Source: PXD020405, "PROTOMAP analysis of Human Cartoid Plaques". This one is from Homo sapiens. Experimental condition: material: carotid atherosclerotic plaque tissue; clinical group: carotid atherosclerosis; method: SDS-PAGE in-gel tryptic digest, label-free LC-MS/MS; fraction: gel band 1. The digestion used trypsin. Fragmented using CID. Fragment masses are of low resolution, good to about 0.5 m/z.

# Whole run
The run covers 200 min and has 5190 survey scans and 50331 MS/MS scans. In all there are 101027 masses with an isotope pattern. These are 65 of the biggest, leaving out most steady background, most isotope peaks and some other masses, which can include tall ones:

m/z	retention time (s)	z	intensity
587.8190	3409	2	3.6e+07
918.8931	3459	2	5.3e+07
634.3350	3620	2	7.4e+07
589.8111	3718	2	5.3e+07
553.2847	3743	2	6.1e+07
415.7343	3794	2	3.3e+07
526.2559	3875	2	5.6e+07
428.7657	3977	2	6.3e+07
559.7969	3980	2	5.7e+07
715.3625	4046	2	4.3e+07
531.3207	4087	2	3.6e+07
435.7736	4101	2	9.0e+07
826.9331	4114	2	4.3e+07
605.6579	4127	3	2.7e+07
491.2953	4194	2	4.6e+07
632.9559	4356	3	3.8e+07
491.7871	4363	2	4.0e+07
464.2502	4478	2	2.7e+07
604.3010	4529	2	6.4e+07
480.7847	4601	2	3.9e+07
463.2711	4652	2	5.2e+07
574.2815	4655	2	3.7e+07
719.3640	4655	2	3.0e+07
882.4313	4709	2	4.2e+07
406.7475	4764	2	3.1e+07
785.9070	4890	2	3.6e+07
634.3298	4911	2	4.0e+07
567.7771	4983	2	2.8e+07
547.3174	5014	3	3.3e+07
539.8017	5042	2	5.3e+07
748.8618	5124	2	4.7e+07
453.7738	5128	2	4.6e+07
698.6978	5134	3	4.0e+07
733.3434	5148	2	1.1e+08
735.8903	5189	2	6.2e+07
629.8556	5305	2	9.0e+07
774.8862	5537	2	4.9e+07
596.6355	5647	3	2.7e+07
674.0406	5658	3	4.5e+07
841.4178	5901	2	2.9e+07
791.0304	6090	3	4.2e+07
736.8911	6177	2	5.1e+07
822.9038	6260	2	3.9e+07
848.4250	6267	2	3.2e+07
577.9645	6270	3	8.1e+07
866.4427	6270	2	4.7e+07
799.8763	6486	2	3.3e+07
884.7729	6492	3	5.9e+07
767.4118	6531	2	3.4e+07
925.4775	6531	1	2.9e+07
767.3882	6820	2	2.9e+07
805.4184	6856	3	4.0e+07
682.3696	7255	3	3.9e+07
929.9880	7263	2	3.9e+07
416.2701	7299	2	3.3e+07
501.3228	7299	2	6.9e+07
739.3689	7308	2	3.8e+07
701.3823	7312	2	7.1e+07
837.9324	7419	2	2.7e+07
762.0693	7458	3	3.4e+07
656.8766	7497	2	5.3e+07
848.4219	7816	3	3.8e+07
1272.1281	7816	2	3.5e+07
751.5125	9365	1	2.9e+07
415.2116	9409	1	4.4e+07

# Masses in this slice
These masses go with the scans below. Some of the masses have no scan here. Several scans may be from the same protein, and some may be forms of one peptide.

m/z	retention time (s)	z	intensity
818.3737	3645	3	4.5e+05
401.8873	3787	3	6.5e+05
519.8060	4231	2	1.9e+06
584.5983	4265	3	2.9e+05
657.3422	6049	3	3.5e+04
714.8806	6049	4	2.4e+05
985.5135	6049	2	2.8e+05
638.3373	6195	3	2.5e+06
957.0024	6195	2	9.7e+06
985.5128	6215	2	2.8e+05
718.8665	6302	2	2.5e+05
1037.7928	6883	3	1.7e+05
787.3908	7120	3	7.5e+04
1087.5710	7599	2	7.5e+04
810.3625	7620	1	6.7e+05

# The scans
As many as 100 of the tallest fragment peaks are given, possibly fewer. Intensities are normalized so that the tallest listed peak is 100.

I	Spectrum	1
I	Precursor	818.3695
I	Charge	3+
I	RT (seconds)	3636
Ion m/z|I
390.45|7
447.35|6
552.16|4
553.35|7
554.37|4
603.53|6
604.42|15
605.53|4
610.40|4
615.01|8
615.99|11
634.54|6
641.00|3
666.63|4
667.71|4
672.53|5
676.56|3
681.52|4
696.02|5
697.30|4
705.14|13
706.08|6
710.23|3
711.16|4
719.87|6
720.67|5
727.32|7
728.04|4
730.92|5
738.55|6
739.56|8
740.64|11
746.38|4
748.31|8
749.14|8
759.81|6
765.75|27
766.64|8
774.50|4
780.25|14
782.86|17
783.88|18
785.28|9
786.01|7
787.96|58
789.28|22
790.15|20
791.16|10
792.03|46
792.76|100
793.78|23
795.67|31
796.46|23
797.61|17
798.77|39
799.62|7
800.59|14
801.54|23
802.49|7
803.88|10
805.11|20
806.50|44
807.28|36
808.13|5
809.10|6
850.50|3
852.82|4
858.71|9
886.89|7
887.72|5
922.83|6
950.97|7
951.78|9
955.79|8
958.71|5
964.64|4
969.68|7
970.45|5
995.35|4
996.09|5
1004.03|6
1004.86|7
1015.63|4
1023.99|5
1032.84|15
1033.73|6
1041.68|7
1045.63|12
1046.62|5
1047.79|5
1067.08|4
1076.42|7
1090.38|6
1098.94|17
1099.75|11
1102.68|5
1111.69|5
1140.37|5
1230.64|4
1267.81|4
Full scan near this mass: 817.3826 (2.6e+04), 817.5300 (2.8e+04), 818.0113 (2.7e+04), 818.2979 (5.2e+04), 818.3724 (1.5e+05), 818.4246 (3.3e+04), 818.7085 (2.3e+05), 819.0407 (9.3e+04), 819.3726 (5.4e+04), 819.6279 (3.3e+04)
Annotation: no assignments
Interpretation: unassigned

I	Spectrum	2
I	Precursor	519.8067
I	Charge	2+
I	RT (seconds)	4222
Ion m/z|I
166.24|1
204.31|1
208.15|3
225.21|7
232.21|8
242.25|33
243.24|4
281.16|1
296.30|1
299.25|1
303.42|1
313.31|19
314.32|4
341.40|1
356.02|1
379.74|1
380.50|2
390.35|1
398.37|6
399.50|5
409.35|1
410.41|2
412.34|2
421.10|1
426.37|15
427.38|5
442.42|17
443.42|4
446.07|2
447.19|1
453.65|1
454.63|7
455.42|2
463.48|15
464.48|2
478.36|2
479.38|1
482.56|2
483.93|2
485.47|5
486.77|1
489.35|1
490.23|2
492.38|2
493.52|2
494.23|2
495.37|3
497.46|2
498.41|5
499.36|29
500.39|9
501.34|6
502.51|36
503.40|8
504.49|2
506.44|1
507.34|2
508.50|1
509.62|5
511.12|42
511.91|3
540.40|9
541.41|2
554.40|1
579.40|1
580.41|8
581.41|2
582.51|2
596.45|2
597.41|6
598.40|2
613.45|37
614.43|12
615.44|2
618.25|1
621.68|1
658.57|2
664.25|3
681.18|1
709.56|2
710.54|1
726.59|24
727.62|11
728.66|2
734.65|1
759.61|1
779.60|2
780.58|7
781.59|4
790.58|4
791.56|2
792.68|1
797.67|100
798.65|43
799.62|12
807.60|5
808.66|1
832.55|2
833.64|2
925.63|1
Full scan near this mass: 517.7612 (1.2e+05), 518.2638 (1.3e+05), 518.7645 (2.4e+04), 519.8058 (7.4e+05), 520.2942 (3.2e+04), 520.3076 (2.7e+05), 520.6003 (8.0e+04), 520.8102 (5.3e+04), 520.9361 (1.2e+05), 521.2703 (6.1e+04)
Annotation: 442.42 y3 | 726.59 y6 | 797.67 y7 | 463.48 y8 2+ | 242.25 b2 | 313.31 b3 | 597.41 b6 | 495.37 y4-H2O | 709.56 y6-NH3 | 780.58 y7-NH3 | 225.21 b2-NH3 | 580.41 b6-NH3 | 498.41 a5 | 511.12 precursor-H2O 2+ | 443.42 y3 13C | 581.41 b6-NH3 13C | 598.40 b6 13C | 710.54 y6-NH3 13C | 727.62 y6 13C | 781.59 y7-NH3 13C | 798.65 y7 13C
Interpretation: IKANVAH[Carbamidomethyl]TK (leaning)
Protein: Ubiquitin carboxyl-terminal hydrolase 9X (USP9X, Q93008), if the peptide is right

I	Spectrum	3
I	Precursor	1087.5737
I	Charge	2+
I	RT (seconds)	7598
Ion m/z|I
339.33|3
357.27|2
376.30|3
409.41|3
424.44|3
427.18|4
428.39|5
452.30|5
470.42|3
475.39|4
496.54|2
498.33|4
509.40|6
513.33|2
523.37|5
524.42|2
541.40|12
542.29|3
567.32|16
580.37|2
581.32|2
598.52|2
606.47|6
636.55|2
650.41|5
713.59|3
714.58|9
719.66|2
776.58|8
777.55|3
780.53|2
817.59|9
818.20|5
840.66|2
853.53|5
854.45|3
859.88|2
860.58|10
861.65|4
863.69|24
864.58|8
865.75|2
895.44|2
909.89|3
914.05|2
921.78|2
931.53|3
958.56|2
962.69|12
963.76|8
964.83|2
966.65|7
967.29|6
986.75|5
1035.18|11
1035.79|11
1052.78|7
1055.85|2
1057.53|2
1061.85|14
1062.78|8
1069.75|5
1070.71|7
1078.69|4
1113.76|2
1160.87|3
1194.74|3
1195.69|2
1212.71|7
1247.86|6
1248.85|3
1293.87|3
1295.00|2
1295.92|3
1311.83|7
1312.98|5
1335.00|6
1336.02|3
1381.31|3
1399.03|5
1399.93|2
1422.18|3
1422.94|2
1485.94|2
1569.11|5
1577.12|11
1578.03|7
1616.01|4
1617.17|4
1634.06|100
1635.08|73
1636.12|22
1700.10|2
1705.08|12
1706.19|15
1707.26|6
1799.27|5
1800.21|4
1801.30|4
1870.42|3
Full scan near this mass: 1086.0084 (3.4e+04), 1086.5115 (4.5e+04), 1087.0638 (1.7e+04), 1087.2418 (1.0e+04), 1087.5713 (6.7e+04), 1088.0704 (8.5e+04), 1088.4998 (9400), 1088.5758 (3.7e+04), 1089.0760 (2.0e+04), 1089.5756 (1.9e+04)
Annotation: no assignments
Interpretation: unidentified

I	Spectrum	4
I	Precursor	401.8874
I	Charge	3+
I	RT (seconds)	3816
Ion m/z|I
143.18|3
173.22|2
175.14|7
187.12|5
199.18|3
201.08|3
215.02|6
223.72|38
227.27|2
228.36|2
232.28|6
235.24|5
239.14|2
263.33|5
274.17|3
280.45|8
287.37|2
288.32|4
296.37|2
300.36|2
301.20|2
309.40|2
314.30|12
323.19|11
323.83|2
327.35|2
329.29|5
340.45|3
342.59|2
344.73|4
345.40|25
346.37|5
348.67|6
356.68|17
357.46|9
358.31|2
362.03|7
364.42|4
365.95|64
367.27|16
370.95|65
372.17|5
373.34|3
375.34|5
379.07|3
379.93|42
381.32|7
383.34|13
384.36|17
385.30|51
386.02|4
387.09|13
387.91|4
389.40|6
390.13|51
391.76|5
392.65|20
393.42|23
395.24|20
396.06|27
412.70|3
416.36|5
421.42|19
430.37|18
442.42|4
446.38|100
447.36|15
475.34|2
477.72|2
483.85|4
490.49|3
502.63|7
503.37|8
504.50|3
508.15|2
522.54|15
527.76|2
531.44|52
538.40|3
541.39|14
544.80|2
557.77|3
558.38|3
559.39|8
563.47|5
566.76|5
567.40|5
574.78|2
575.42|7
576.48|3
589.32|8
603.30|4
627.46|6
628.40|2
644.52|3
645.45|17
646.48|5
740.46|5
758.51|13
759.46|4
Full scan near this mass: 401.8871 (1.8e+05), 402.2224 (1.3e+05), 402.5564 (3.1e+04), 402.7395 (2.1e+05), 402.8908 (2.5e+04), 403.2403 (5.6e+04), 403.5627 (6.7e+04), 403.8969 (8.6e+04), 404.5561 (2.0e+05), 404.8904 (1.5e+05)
Annotation: 175.14 y1 | 345.40 y3 | 446.38 y4 | 223.72 y4 2+ | 575.42 y5 | 758.51 b6 | 379.93 b6 2+ | 430.37 b7 2+ | 370.95 b6-H2O 2+ | 421.42 b7-H2O 2+ | 396.06 precursor-H2O 3+ | 447.36 y4 13C | 576.48 y5 13C | 759.46 b6 13C
Interpretation: QKSERETAVR (leaning)
Protein: Prolyl 3-hydroxylase 1 (P3H1, Q32P28), if the peptide is right

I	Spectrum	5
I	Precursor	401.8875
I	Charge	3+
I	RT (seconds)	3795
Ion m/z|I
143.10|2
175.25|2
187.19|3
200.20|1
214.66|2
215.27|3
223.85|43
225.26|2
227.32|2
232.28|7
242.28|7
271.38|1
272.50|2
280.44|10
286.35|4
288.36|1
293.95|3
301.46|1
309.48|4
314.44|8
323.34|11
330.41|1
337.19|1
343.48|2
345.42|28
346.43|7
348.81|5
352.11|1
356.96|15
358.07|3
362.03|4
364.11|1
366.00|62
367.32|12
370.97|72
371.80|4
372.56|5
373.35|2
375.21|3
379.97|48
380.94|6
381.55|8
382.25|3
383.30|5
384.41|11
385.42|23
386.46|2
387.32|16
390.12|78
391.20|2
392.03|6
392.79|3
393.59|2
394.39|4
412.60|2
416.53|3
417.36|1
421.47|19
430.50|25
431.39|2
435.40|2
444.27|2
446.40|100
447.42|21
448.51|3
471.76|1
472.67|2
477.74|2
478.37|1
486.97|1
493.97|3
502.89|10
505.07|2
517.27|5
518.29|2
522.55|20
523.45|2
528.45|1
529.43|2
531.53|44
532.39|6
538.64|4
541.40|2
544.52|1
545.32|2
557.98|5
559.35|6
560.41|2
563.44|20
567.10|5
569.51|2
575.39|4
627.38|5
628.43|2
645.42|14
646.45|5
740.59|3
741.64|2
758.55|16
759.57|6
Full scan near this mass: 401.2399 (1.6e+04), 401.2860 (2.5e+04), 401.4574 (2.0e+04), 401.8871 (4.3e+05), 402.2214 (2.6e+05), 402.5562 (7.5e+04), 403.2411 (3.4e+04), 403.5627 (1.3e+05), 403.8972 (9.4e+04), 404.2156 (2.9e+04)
Annotation: 175.25 y1 | 345.42 y3 | 446.40 y4 | 223.85 y4 2+ | 575.39 y5 | 366.00 y6 2+ | 758.55 b6 | 379.97 b6 2+ | 430.50 b7 2+ | 370.97 b6-H2O 2+ | 421.47 b7-H2O 2+ | 447.42 y4 13C | 759.57 b6 13C
Interpretation: QKSERETAVR (doubtful) or PVSFKNADIGR (doubtful)
Protein: Prolyl 3-hydroxylase 1 (P3H1, Q32P28), if the peptide is right

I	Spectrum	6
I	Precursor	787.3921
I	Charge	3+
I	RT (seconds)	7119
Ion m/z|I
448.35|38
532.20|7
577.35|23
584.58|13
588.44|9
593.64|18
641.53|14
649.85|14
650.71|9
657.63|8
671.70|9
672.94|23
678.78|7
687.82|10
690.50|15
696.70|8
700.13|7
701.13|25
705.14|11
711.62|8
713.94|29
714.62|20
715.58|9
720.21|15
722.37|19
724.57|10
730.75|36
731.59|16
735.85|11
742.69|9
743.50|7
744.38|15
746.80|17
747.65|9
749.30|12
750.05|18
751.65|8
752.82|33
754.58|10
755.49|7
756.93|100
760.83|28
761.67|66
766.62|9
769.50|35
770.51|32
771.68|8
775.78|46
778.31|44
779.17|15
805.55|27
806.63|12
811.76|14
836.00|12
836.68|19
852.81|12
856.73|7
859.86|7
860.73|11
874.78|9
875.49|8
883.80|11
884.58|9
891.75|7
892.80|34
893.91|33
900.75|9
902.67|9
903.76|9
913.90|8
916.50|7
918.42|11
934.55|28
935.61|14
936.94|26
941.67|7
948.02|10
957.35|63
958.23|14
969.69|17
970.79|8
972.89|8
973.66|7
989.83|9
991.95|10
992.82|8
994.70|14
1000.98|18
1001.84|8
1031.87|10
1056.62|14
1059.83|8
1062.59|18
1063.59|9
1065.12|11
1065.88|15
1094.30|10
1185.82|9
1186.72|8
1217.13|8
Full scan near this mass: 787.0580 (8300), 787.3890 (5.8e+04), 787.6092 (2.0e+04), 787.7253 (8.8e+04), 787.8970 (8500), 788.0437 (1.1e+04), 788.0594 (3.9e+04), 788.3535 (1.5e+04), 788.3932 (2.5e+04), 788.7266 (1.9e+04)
Annotation: 448.35 y3 | 577.35 y4 | 690.50 y5 | 805.55 y6 | 934.55 y7 | 1062.59 y8 | 588.44 y9 2+ | 696.70 y11 2+ | 752.82 y12 2+ | 860.73 y14 2+ | 641.53 b5 | 856.73 b7 | 969.69 b8 | 1056.62 b9 | 1185.82 b10 | 593.64 b10 2+ | 713.94 b12 2+ | 778.31 b13 2+ | 836.00 b14 2+ | 892.80 b15 2+ | 957.35 b16 2+ | 769.50 b13-H2O 2+ | 941.67 a8 | 806.63 y6 13C | 935.61 y7 13C | 970.79 b8 13C | 1063.59 y8 13C | 1186.72 b10 13C
Interpretation: IRELESQISELQEDLESE[Carbamidomethyl]R (leaning)
Protein: Myosin-9 (MYH9, P35579), if the peptide is right

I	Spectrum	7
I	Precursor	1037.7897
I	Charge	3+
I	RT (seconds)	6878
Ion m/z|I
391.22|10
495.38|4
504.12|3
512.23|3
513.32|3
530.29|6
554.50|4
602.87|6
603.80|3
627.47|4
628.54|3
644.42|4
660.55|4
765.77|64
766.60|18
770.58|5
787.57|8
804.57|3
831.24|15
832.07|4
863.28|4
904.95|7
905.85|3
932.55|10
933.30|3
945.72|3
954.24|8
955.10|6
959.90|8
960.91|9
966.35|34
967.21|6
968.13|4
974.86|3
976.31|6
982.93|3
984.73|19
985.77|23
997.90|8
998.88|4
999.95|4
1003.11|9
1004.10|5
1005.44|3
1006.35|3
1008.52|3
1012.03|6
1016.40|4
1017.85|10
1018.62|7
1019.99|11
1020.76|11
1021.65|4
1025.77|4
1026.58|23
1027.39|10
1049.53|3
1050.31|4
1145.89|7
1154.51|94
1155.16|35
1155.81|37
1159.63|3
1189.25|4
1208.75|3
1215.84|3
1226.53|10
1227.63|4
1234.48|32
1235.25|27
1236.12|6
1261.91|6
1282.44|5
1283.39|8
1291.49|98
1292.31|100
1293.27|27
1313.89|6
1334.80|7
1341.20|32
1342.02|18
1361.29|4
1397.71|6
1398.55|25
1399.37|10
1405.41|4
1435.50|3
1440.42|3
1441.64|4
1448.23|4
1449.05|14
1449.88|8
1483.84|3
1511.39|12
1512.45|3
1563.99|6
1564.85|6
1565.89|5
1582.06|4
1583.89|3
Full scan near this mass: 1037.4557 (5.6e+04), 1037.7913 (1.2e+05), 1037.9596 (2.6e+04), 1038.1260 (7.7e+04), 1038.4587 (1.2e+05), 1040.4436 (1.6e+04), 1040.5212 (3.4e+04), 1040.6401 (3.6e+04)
Annotation: 391.22 y3 | 765.77 y13 2+ | 904.95 y15 2+ | 984.73 y16 2+ | 1049.53 y17 2+ | 1154.51 y19 2+ | 1234.48 y20 2+ | 1291.49 y21 2+ | 1341.20 y22 2+ | 1398.55 y23 2+ | 932.55 y23 3+ | 1449.05 y24 2+ | 966.35 y24 3+ | 530.29 b5 | 644.42 b6 | 1361.29 b23 2+ | 512.23 b5-H2O | 831.24 y14 2+ or b14-H2O 2+
Interpretation: TNTNVNC[Carbamidomethyl]PIEC[Carbamidomethyl]FMPLDVQ[Deamidated]ADREDSRE (leaning)
Protein: Fibronectin (FN1, P02751), if the peptide is right

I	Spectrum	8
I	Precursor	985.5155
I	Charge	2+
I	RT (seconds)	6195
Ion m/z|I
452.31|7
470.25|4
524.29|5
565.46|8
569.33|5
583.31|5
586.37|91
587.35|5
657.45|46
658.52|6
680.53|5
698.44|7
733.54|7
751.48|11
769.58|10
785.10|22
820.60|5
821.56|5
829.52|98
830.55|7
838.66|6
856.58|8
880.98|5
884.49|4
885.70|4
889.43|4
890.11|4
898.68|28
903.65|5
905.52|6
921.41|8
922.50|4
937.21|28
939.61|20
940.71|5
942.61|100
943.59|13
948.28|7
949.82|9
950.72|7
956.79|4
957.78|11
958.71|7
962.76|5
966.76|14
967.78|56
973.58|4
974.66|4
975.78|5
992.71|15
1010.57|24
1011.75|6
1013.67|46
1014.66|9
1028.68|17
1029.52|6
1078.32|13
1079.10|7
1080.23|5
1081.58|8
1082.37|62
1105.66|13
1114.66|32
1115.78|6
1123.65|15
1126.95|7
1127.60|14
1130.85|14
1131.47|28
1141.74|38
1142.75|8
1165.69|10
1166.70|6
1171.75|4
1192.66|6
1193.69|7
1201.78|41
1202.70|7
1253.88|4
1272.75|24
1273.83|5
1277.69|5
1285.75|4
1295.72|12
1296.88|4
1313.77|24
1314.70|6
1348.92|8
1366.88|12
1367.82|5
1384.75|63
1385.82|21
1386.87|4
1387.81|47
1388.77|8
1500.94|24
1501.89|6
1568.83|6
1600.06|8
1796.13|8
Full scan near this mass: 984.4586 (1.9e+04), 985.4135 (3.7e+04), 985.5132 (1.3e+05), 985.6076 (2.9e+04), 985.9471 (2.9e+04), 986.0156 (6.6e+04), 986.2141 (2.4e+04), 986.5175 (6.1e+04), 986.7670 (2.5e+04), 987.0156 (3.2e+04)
Annotation: 586.37 y5 | 657.45 y6 | 829.52 y7 | 942.61 y8 | 1013.67 y9 | 1114.66 y10 | 1201.78 y11 | 1272.75 y12 | 1387.81 y13 | 1500.94 y14 | 1600.06 y15 | 1796.13 y17 | 898.68 y17 2+ | 470.25 b5 | 583.31 b6 | 698.44 b7 | 769.58 b8 | 856.58 b9 | 1028.68 b11 | 1141.74 b12 | 1313.77 b13 | 1384.75 b14 | 1568.83 b16 | 569.33 y5-NH3 | 452.31 b5-H2O | 565.46 b6-H2O | 680.53 b7-H2O | 751.48 b8-H2O | 838.66 b9-H2O | 939.61 b10-H2O | 1010.57 b11-H2O | 1123.65 b12-H2O | 1295.72 b13-H2O | 1366.88 b14-H2O | 1285.75 a13 | 587.35 y5 13C | 658.52 y6 13C | 830.55 y7 13C | 940.71 b10-H2O 13C | 943.59 y8 13C | 1011.75 b11-H2O 13C | 1014.66 y9 13C | 1029.52 b11 13C | 1115.78 y10 13C | 1142.75 b12 13C | 1202.70 y11 13C | 1273.83 y12 13C | 1296.88 b13-H2O 13C | 1314.70 b13 13C | 1367.82 b14-H2O 13C | 1385.82 b14 13C | 1388.77 y13 13C | 1501.89 y14 13C
Interpretation: SSPVVIDASTAID[Carbamidomethyl]APSNLR (fairly confident)
Protein: Fibronectin (FN1, P02751)

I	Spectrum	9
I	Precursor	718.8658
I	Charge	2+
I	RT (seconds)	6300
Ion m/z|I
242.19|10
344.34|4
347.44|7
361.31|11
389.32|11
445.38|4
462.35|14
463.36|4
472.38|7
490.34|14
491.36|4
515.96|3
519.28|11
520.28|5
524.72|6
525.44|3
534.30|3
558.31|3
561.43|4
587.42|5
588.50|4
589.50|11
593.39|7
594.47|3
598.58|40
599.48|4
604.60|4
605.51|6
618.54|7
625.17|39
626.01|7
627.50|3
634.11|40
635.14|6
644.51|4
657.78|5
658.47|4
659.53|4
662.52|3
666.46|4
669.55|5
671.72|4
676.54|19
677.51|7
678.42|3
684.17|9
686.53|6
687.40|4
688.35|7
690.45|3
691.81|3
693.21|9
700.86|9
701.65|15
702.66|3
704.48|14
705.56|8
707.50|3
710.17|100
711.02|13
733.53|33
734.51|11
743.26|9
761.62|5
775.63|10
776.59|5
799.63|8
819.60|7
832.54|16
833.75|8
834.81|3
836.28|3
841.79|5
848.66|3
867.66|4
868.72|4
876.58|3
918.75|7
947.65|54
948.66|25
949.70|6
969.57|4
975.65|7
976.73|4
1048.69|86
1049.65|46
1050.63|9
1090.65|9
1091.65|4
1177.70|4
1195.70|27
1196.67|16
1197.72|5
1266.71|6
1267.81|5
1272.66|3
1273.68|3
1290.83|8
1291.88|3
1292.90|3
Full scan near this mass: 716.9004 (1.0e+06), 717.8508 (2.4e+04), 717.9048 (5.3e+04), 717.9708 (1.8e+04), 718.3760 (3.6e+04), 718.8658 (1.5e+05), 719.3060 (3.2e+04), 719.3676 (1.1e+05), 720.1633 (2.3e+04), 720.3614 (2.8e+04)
Annotation: 347.44 y3 | 462.35 y4 | 561.43 y5 | 733.53 y6 | 832.54 y7 | 947.65 y8 | 1048.69 y9 | 1195.70 y10 | 598.58 y10 2+ | 1266.71 y11 | 634.11 y11 2+ | 242.19 b3 | 389.32 b4 | 490.34 b5 | 605.51 b6 | 704.48 b7 | 876.58 b8 | 975.65 b9 | 1090.65 b10 | 1290.83 b12 | 445.38 y4-NH3 | 589.50 y10-H2O 2+ | 472.38 b5-H2O | 587.42 b6-H2O | 686.53 b7-H2O | 1272.66 b12-H2O | 361.31 a4 | 710.17 precursor-H2O 2+ | 463.36 y4 13C | 491.36 b5 13C | 705.56 b7 13C | 734.51 y6 13C | 948.66 y8 13C | 976.73 b9 13C | 1049.65 y9 13C | 1091.65 b10 13C | 1196.67 y10 13C | 1267.81 y11 13C | 1273.68 b12-H2O 13C | 1291.88 b12 13C
Interpretation: GLAFTDVD[Carbamidomethyl]VDSIK (tentative) or GLAFTDVDVD[Carbamidomethyl]SIK (doubtful)
Protein: Fibronectin (FN1, P02751), if the peptide is right

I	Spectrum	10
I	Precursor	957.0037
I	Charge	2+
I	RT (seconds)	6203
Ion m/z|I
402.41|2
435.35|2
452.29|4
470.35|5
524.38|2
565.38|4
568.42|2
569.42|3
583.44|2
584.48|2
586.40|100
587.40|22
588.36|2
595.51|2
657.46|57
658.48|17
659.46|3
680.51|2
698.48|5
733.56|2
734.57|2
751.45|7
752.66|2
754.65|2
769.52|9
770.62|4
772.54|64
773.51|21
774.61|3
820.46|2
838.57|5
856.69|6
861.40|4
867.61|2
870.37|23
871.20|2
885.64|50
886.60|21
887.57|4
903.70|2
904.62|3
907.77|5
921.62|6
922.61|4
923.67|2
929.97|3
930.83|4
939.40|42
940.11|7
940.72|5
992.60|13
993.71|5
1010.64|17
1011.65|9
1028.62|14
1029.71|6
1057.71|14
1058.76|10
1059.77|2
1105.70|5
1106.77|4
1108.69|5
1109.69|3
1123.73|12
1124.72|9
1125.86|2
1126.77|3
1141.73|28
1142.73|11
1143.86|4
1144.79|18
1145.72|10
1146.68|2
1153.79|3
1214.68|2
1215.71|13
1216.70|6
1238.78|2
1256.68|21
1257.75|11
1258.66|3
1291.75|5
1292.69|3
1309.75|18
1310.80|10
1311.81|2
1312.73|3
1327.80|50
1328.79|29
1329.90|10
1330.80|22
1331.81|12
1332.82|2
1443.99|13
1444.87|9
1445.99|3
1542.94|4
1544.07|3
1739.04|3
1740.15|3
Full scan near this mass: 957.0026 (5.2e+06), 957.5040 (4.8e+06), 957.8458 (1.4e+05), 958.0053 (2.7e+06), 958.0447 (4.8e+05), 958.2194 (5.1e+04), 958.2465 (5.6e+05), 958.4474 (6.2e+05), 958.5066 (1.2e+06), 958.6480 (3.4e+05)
Compared with scan 8, this peptide measures about 57.02 Da lighter. The peaks in common include scan 8's b6, b7, b8, b9, b11, b12, y5 and y6. Shifted by that mass: that scan's b13 to 1256.68, b14 to 1327.80, y7 to 772.54, y8 to 885.64, y10 to 1057.71.
Annotation: 402.41 y3 | 586.40 y5 | 657.46 y6 | 772.54 y7 | 885.64 y8 | 1057.71 y10 | 1144.79 y11 | 1215.71 y12 | 1330.80 y13 | 1443.99 y14 | 1542.94 y15 | 870.37 y17 2+ | 470.35 b5 | 583.44 b6 | 698.48 b7 | 769.52 b8 | 856.69 b9 | 1028.62 b11 | 1141.73 b12 | 1256.68 b13 | 1327.80 b14 | 568.42 y5-H2O | 569.42 y5-NH3 | 867.61 y8-H2O | 1126.77 y11-H2O | 1312.73 y13-H2O | 452.29 b5-H2O | 565.38 b6-H2O | 680.51 b7-H2O | 751.45 b8-H2O | 838.57 b9-H2O | 1010.64 b11-H2O | 1123.73 b12-H2O | 1238.78 b13-H2O | 1309.75 b14-H2O | 587.40 y5 13C | 658.48 y6 13C | 770.62 b8 13C | 773.51 y7 13C | 886.60 y8 13C | 1011.65 b11-H2O 13C | 1029.71 b11 13C | 1058.76 y10 13C | 1124.72 b12-H2O 13C | 1142.73 b12 13C | 1145.72 y11 13C | 1216.70 y12 13C | 1257.75 b13 13C | 1310.80 b14-H2O 13C | 1328.79 b14 13C | 1331.81 y13 13C | 1444.87 y14 13C | 1544.07 y15 13C
Interpretation: SSPVVIDASTAIDAPSNLR (confident)
Protein: Fibronectin (FN1, P02751)

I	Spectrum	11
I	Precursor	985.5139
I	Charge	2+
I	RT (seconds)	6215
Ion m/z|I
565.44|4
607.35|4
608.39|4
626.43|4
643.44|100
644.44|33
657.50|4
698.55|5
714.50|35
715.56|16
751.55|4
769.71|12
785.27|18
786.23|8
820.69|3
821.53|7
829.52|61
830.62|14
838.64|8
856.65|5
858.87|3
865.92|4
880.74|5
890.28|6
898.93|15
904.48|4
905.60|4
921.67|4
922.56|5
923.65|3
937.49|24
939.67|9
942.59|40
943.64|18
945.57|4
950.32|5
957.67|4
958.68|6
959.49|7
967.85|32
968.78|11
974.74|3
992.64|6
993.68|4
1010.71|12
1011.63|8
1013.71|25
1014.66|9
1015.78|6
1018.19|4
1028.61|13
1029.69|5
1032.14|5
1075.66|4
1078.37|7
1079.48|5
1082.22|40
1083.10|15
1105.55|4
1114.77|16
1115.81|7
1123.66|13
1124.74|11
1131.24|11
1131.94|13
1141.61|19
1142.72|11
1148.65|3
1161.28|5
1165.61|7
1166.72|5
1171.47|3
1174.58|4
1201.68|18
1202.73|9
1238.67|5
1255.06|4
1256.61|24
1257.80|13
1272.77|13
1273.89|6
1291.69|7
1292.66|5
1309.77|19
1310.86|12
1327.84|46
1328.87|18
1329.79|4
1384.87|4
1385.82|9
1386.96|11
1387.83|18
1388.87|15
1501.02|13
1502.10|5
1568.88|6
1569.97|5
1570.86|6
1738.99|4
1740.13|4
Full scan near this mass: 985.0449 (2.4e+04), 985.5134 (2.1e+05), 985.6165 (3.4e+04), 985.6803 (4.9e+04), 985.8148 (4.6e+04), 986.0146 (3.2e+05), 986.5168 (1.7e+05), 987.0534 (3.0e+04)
Annotation: no assignments
Interpretation: not identified

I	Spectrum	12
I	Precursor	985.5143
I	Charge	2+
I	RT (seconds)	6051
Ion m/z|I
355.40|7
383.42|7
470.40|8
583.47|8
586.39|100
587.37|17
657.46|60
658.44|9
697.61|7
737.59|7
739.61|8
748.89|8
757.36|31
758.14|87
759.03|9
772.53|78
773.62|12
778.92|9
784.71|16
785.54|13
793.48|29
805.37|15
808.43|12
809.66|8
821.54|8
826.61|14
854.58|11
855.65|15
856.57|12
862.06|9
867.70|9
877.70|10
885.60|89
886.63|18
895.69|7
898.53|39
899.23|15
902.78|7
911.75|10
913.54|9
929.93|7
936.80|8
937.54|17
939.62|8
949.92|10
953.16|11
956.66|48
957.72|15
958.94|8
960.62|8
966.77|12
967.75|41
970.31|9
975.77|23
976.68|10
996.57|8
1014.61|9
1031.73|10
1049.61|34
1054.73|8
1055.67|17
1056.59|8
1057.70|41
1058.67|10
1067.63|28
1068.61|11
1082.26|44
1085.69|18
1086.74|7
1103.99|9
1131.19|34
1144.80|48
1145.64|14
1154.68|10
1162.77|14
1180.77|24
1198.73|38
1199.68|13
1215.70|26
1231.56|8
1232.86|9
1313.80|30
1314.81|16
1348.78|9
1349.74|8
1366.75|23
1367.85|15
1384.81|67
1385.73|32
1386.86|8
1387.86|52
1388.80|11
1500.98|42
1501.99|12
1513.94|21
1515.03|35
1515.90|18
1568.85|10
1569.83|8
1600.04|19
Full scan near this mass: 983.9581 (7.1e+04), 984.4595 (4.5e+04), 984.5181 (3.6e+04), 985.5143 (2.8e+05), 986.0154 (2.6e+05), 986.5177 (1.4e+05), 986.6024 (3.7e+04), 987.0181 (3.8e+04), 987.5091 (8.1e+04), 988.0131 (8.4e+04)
Same precursor as scan 8, but 2 min earlier. A modification may sit on another residue here, which would move the fragments between the two sites. Recurring here: that scan's b14, b16, y5, y6, y13, y14, y15 and y17 2+.
Annotation: 586.39 y5 | 657.46 y6 | 772.53 y7 | 885.60 y8 | 956.66 y9 | 1057.70 y10 | 1144.80 y11 | 1215.70 y12 | 1387.86 y13 | 1500.98 y14 | 1600.04 y15 | 898.53 y17 2+ | 470.40 b5 | 583.47 b6 | 826.61 b8 | 913.54 b9 | 1014.61 b10 | 1085.69 b11 | 1198.73 b12 | 1313.80 b13 | 1384.81 b14 | 1568.85 b16 | 939.62 y9-NH3 | 737.59 b7-H2O | 895.69 b9-H2O | 996.57 b10-H2O | 1067.63 b11-H2O | 1180.77 b12-H2O | 1366.75 b14-H2O | 587.37 y5 13C | 658.44 y6 13C | 773.62 y7 13C | 886.63 y8 13C | 957.72 y9 13C | 1058.67 y10 13C | 1068.61 b11-H2O 13C | 1086.74 b11 13C | 1145.64 y11 13C | 1199.68 b12 13C | 1314.81 b13 13C | 1367.85 b14-H2O 13C | 1385.73 b14 13C | 1388.80 y13 13C | 1501.99 y14 13C | 1569.83 b16 13C
Interpretation: SSPVVID[Carbamidomethyl]ASTAIDAPSNLR (fairly confident)
Protein: Fibronectin (FN1, P02751)

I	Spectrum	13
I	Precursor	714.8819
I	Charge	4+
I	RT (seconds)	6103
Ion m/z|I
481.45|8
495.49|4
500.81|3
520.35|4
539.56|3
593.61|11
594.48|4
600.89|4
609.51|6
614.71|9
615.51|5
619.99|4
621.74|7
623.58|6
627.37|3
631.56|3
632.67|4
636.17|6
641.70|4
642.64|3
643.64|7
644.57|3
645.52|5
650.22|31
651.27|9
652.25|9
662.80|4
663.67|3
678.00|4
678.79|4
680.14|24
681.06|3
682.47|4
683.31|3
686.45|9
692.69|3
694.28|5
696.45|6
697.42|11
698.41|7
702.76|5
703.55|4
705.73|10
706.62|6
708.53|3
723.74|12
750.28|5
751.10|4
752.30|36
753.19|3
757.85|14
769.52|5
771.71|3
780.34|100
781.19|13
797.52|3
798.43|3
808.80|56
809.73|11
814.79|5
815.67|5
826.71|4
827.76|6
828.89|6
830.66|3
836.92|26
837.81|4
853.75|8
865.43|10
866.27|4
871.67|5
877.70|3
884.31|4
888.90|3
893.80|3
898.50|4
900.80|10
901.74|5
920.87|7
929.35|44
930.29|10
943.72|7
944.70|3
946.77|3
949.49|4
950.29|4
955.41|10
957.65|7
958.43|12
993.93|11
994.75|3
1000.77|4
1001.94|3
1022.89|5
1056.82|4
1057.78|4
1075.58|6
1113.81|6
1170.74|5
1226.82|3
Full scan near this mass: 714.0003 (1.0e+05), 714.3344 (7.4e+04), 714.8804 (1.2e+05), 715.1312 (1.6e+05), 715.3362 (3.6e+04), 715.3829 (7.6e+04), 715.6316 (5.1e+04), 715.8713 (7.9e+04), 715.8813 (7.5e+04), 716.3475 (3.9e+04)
Annotation: no assignments
Interpretation: unidentified

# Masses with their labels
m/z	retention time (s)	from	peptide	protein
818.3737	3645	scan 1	unassigned	-
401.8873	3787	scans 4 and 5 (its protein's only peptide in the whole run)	QKSERETAVR (uncertain)	P3H1, if the peptide is right (rests on one peptide)
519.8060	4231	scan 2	IKANVAH[Carbamidomethyl]TK (uncertain)	USP9X, if the peptide is right
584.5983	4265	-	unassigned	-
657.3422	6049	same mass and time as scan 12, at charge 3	SSPVVID[Carbamidomethyl]ASTAIDAPSNLR	FN1
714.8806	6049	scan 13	unassigned	-
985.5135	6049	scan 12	SSPVVID[Carbamidomethyl]ASTAIDAPSNLR	FN1
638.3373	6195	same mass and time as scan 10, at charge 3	SSPVVIDASTAIDAPSNLR	FN1
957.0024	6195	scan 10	SSPVVIDASTAIDAPSNLR	FN1
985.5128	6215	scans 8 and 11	SSPVVIDASTAID[Carbamidomethyl]APSNLR	FN1
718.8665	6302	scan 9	GLAFTDVD[Carbamidomethyl]VDSIK (uncertain)	FN1, if the peptide is right
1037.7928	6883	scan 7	TNTNVNC[Carbamidomethyl]PIEC[Carbamidomethyl]FMPLDVQ[Deamidated]ADREDSRE (uncertain)	FN1, if the peptide is right
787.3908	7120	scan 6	IRELESQISELQEDLESE[Carbamidomethyl]R (uncertain)	MYH9, if the peptide is right
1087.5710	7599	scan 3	unassigned	-
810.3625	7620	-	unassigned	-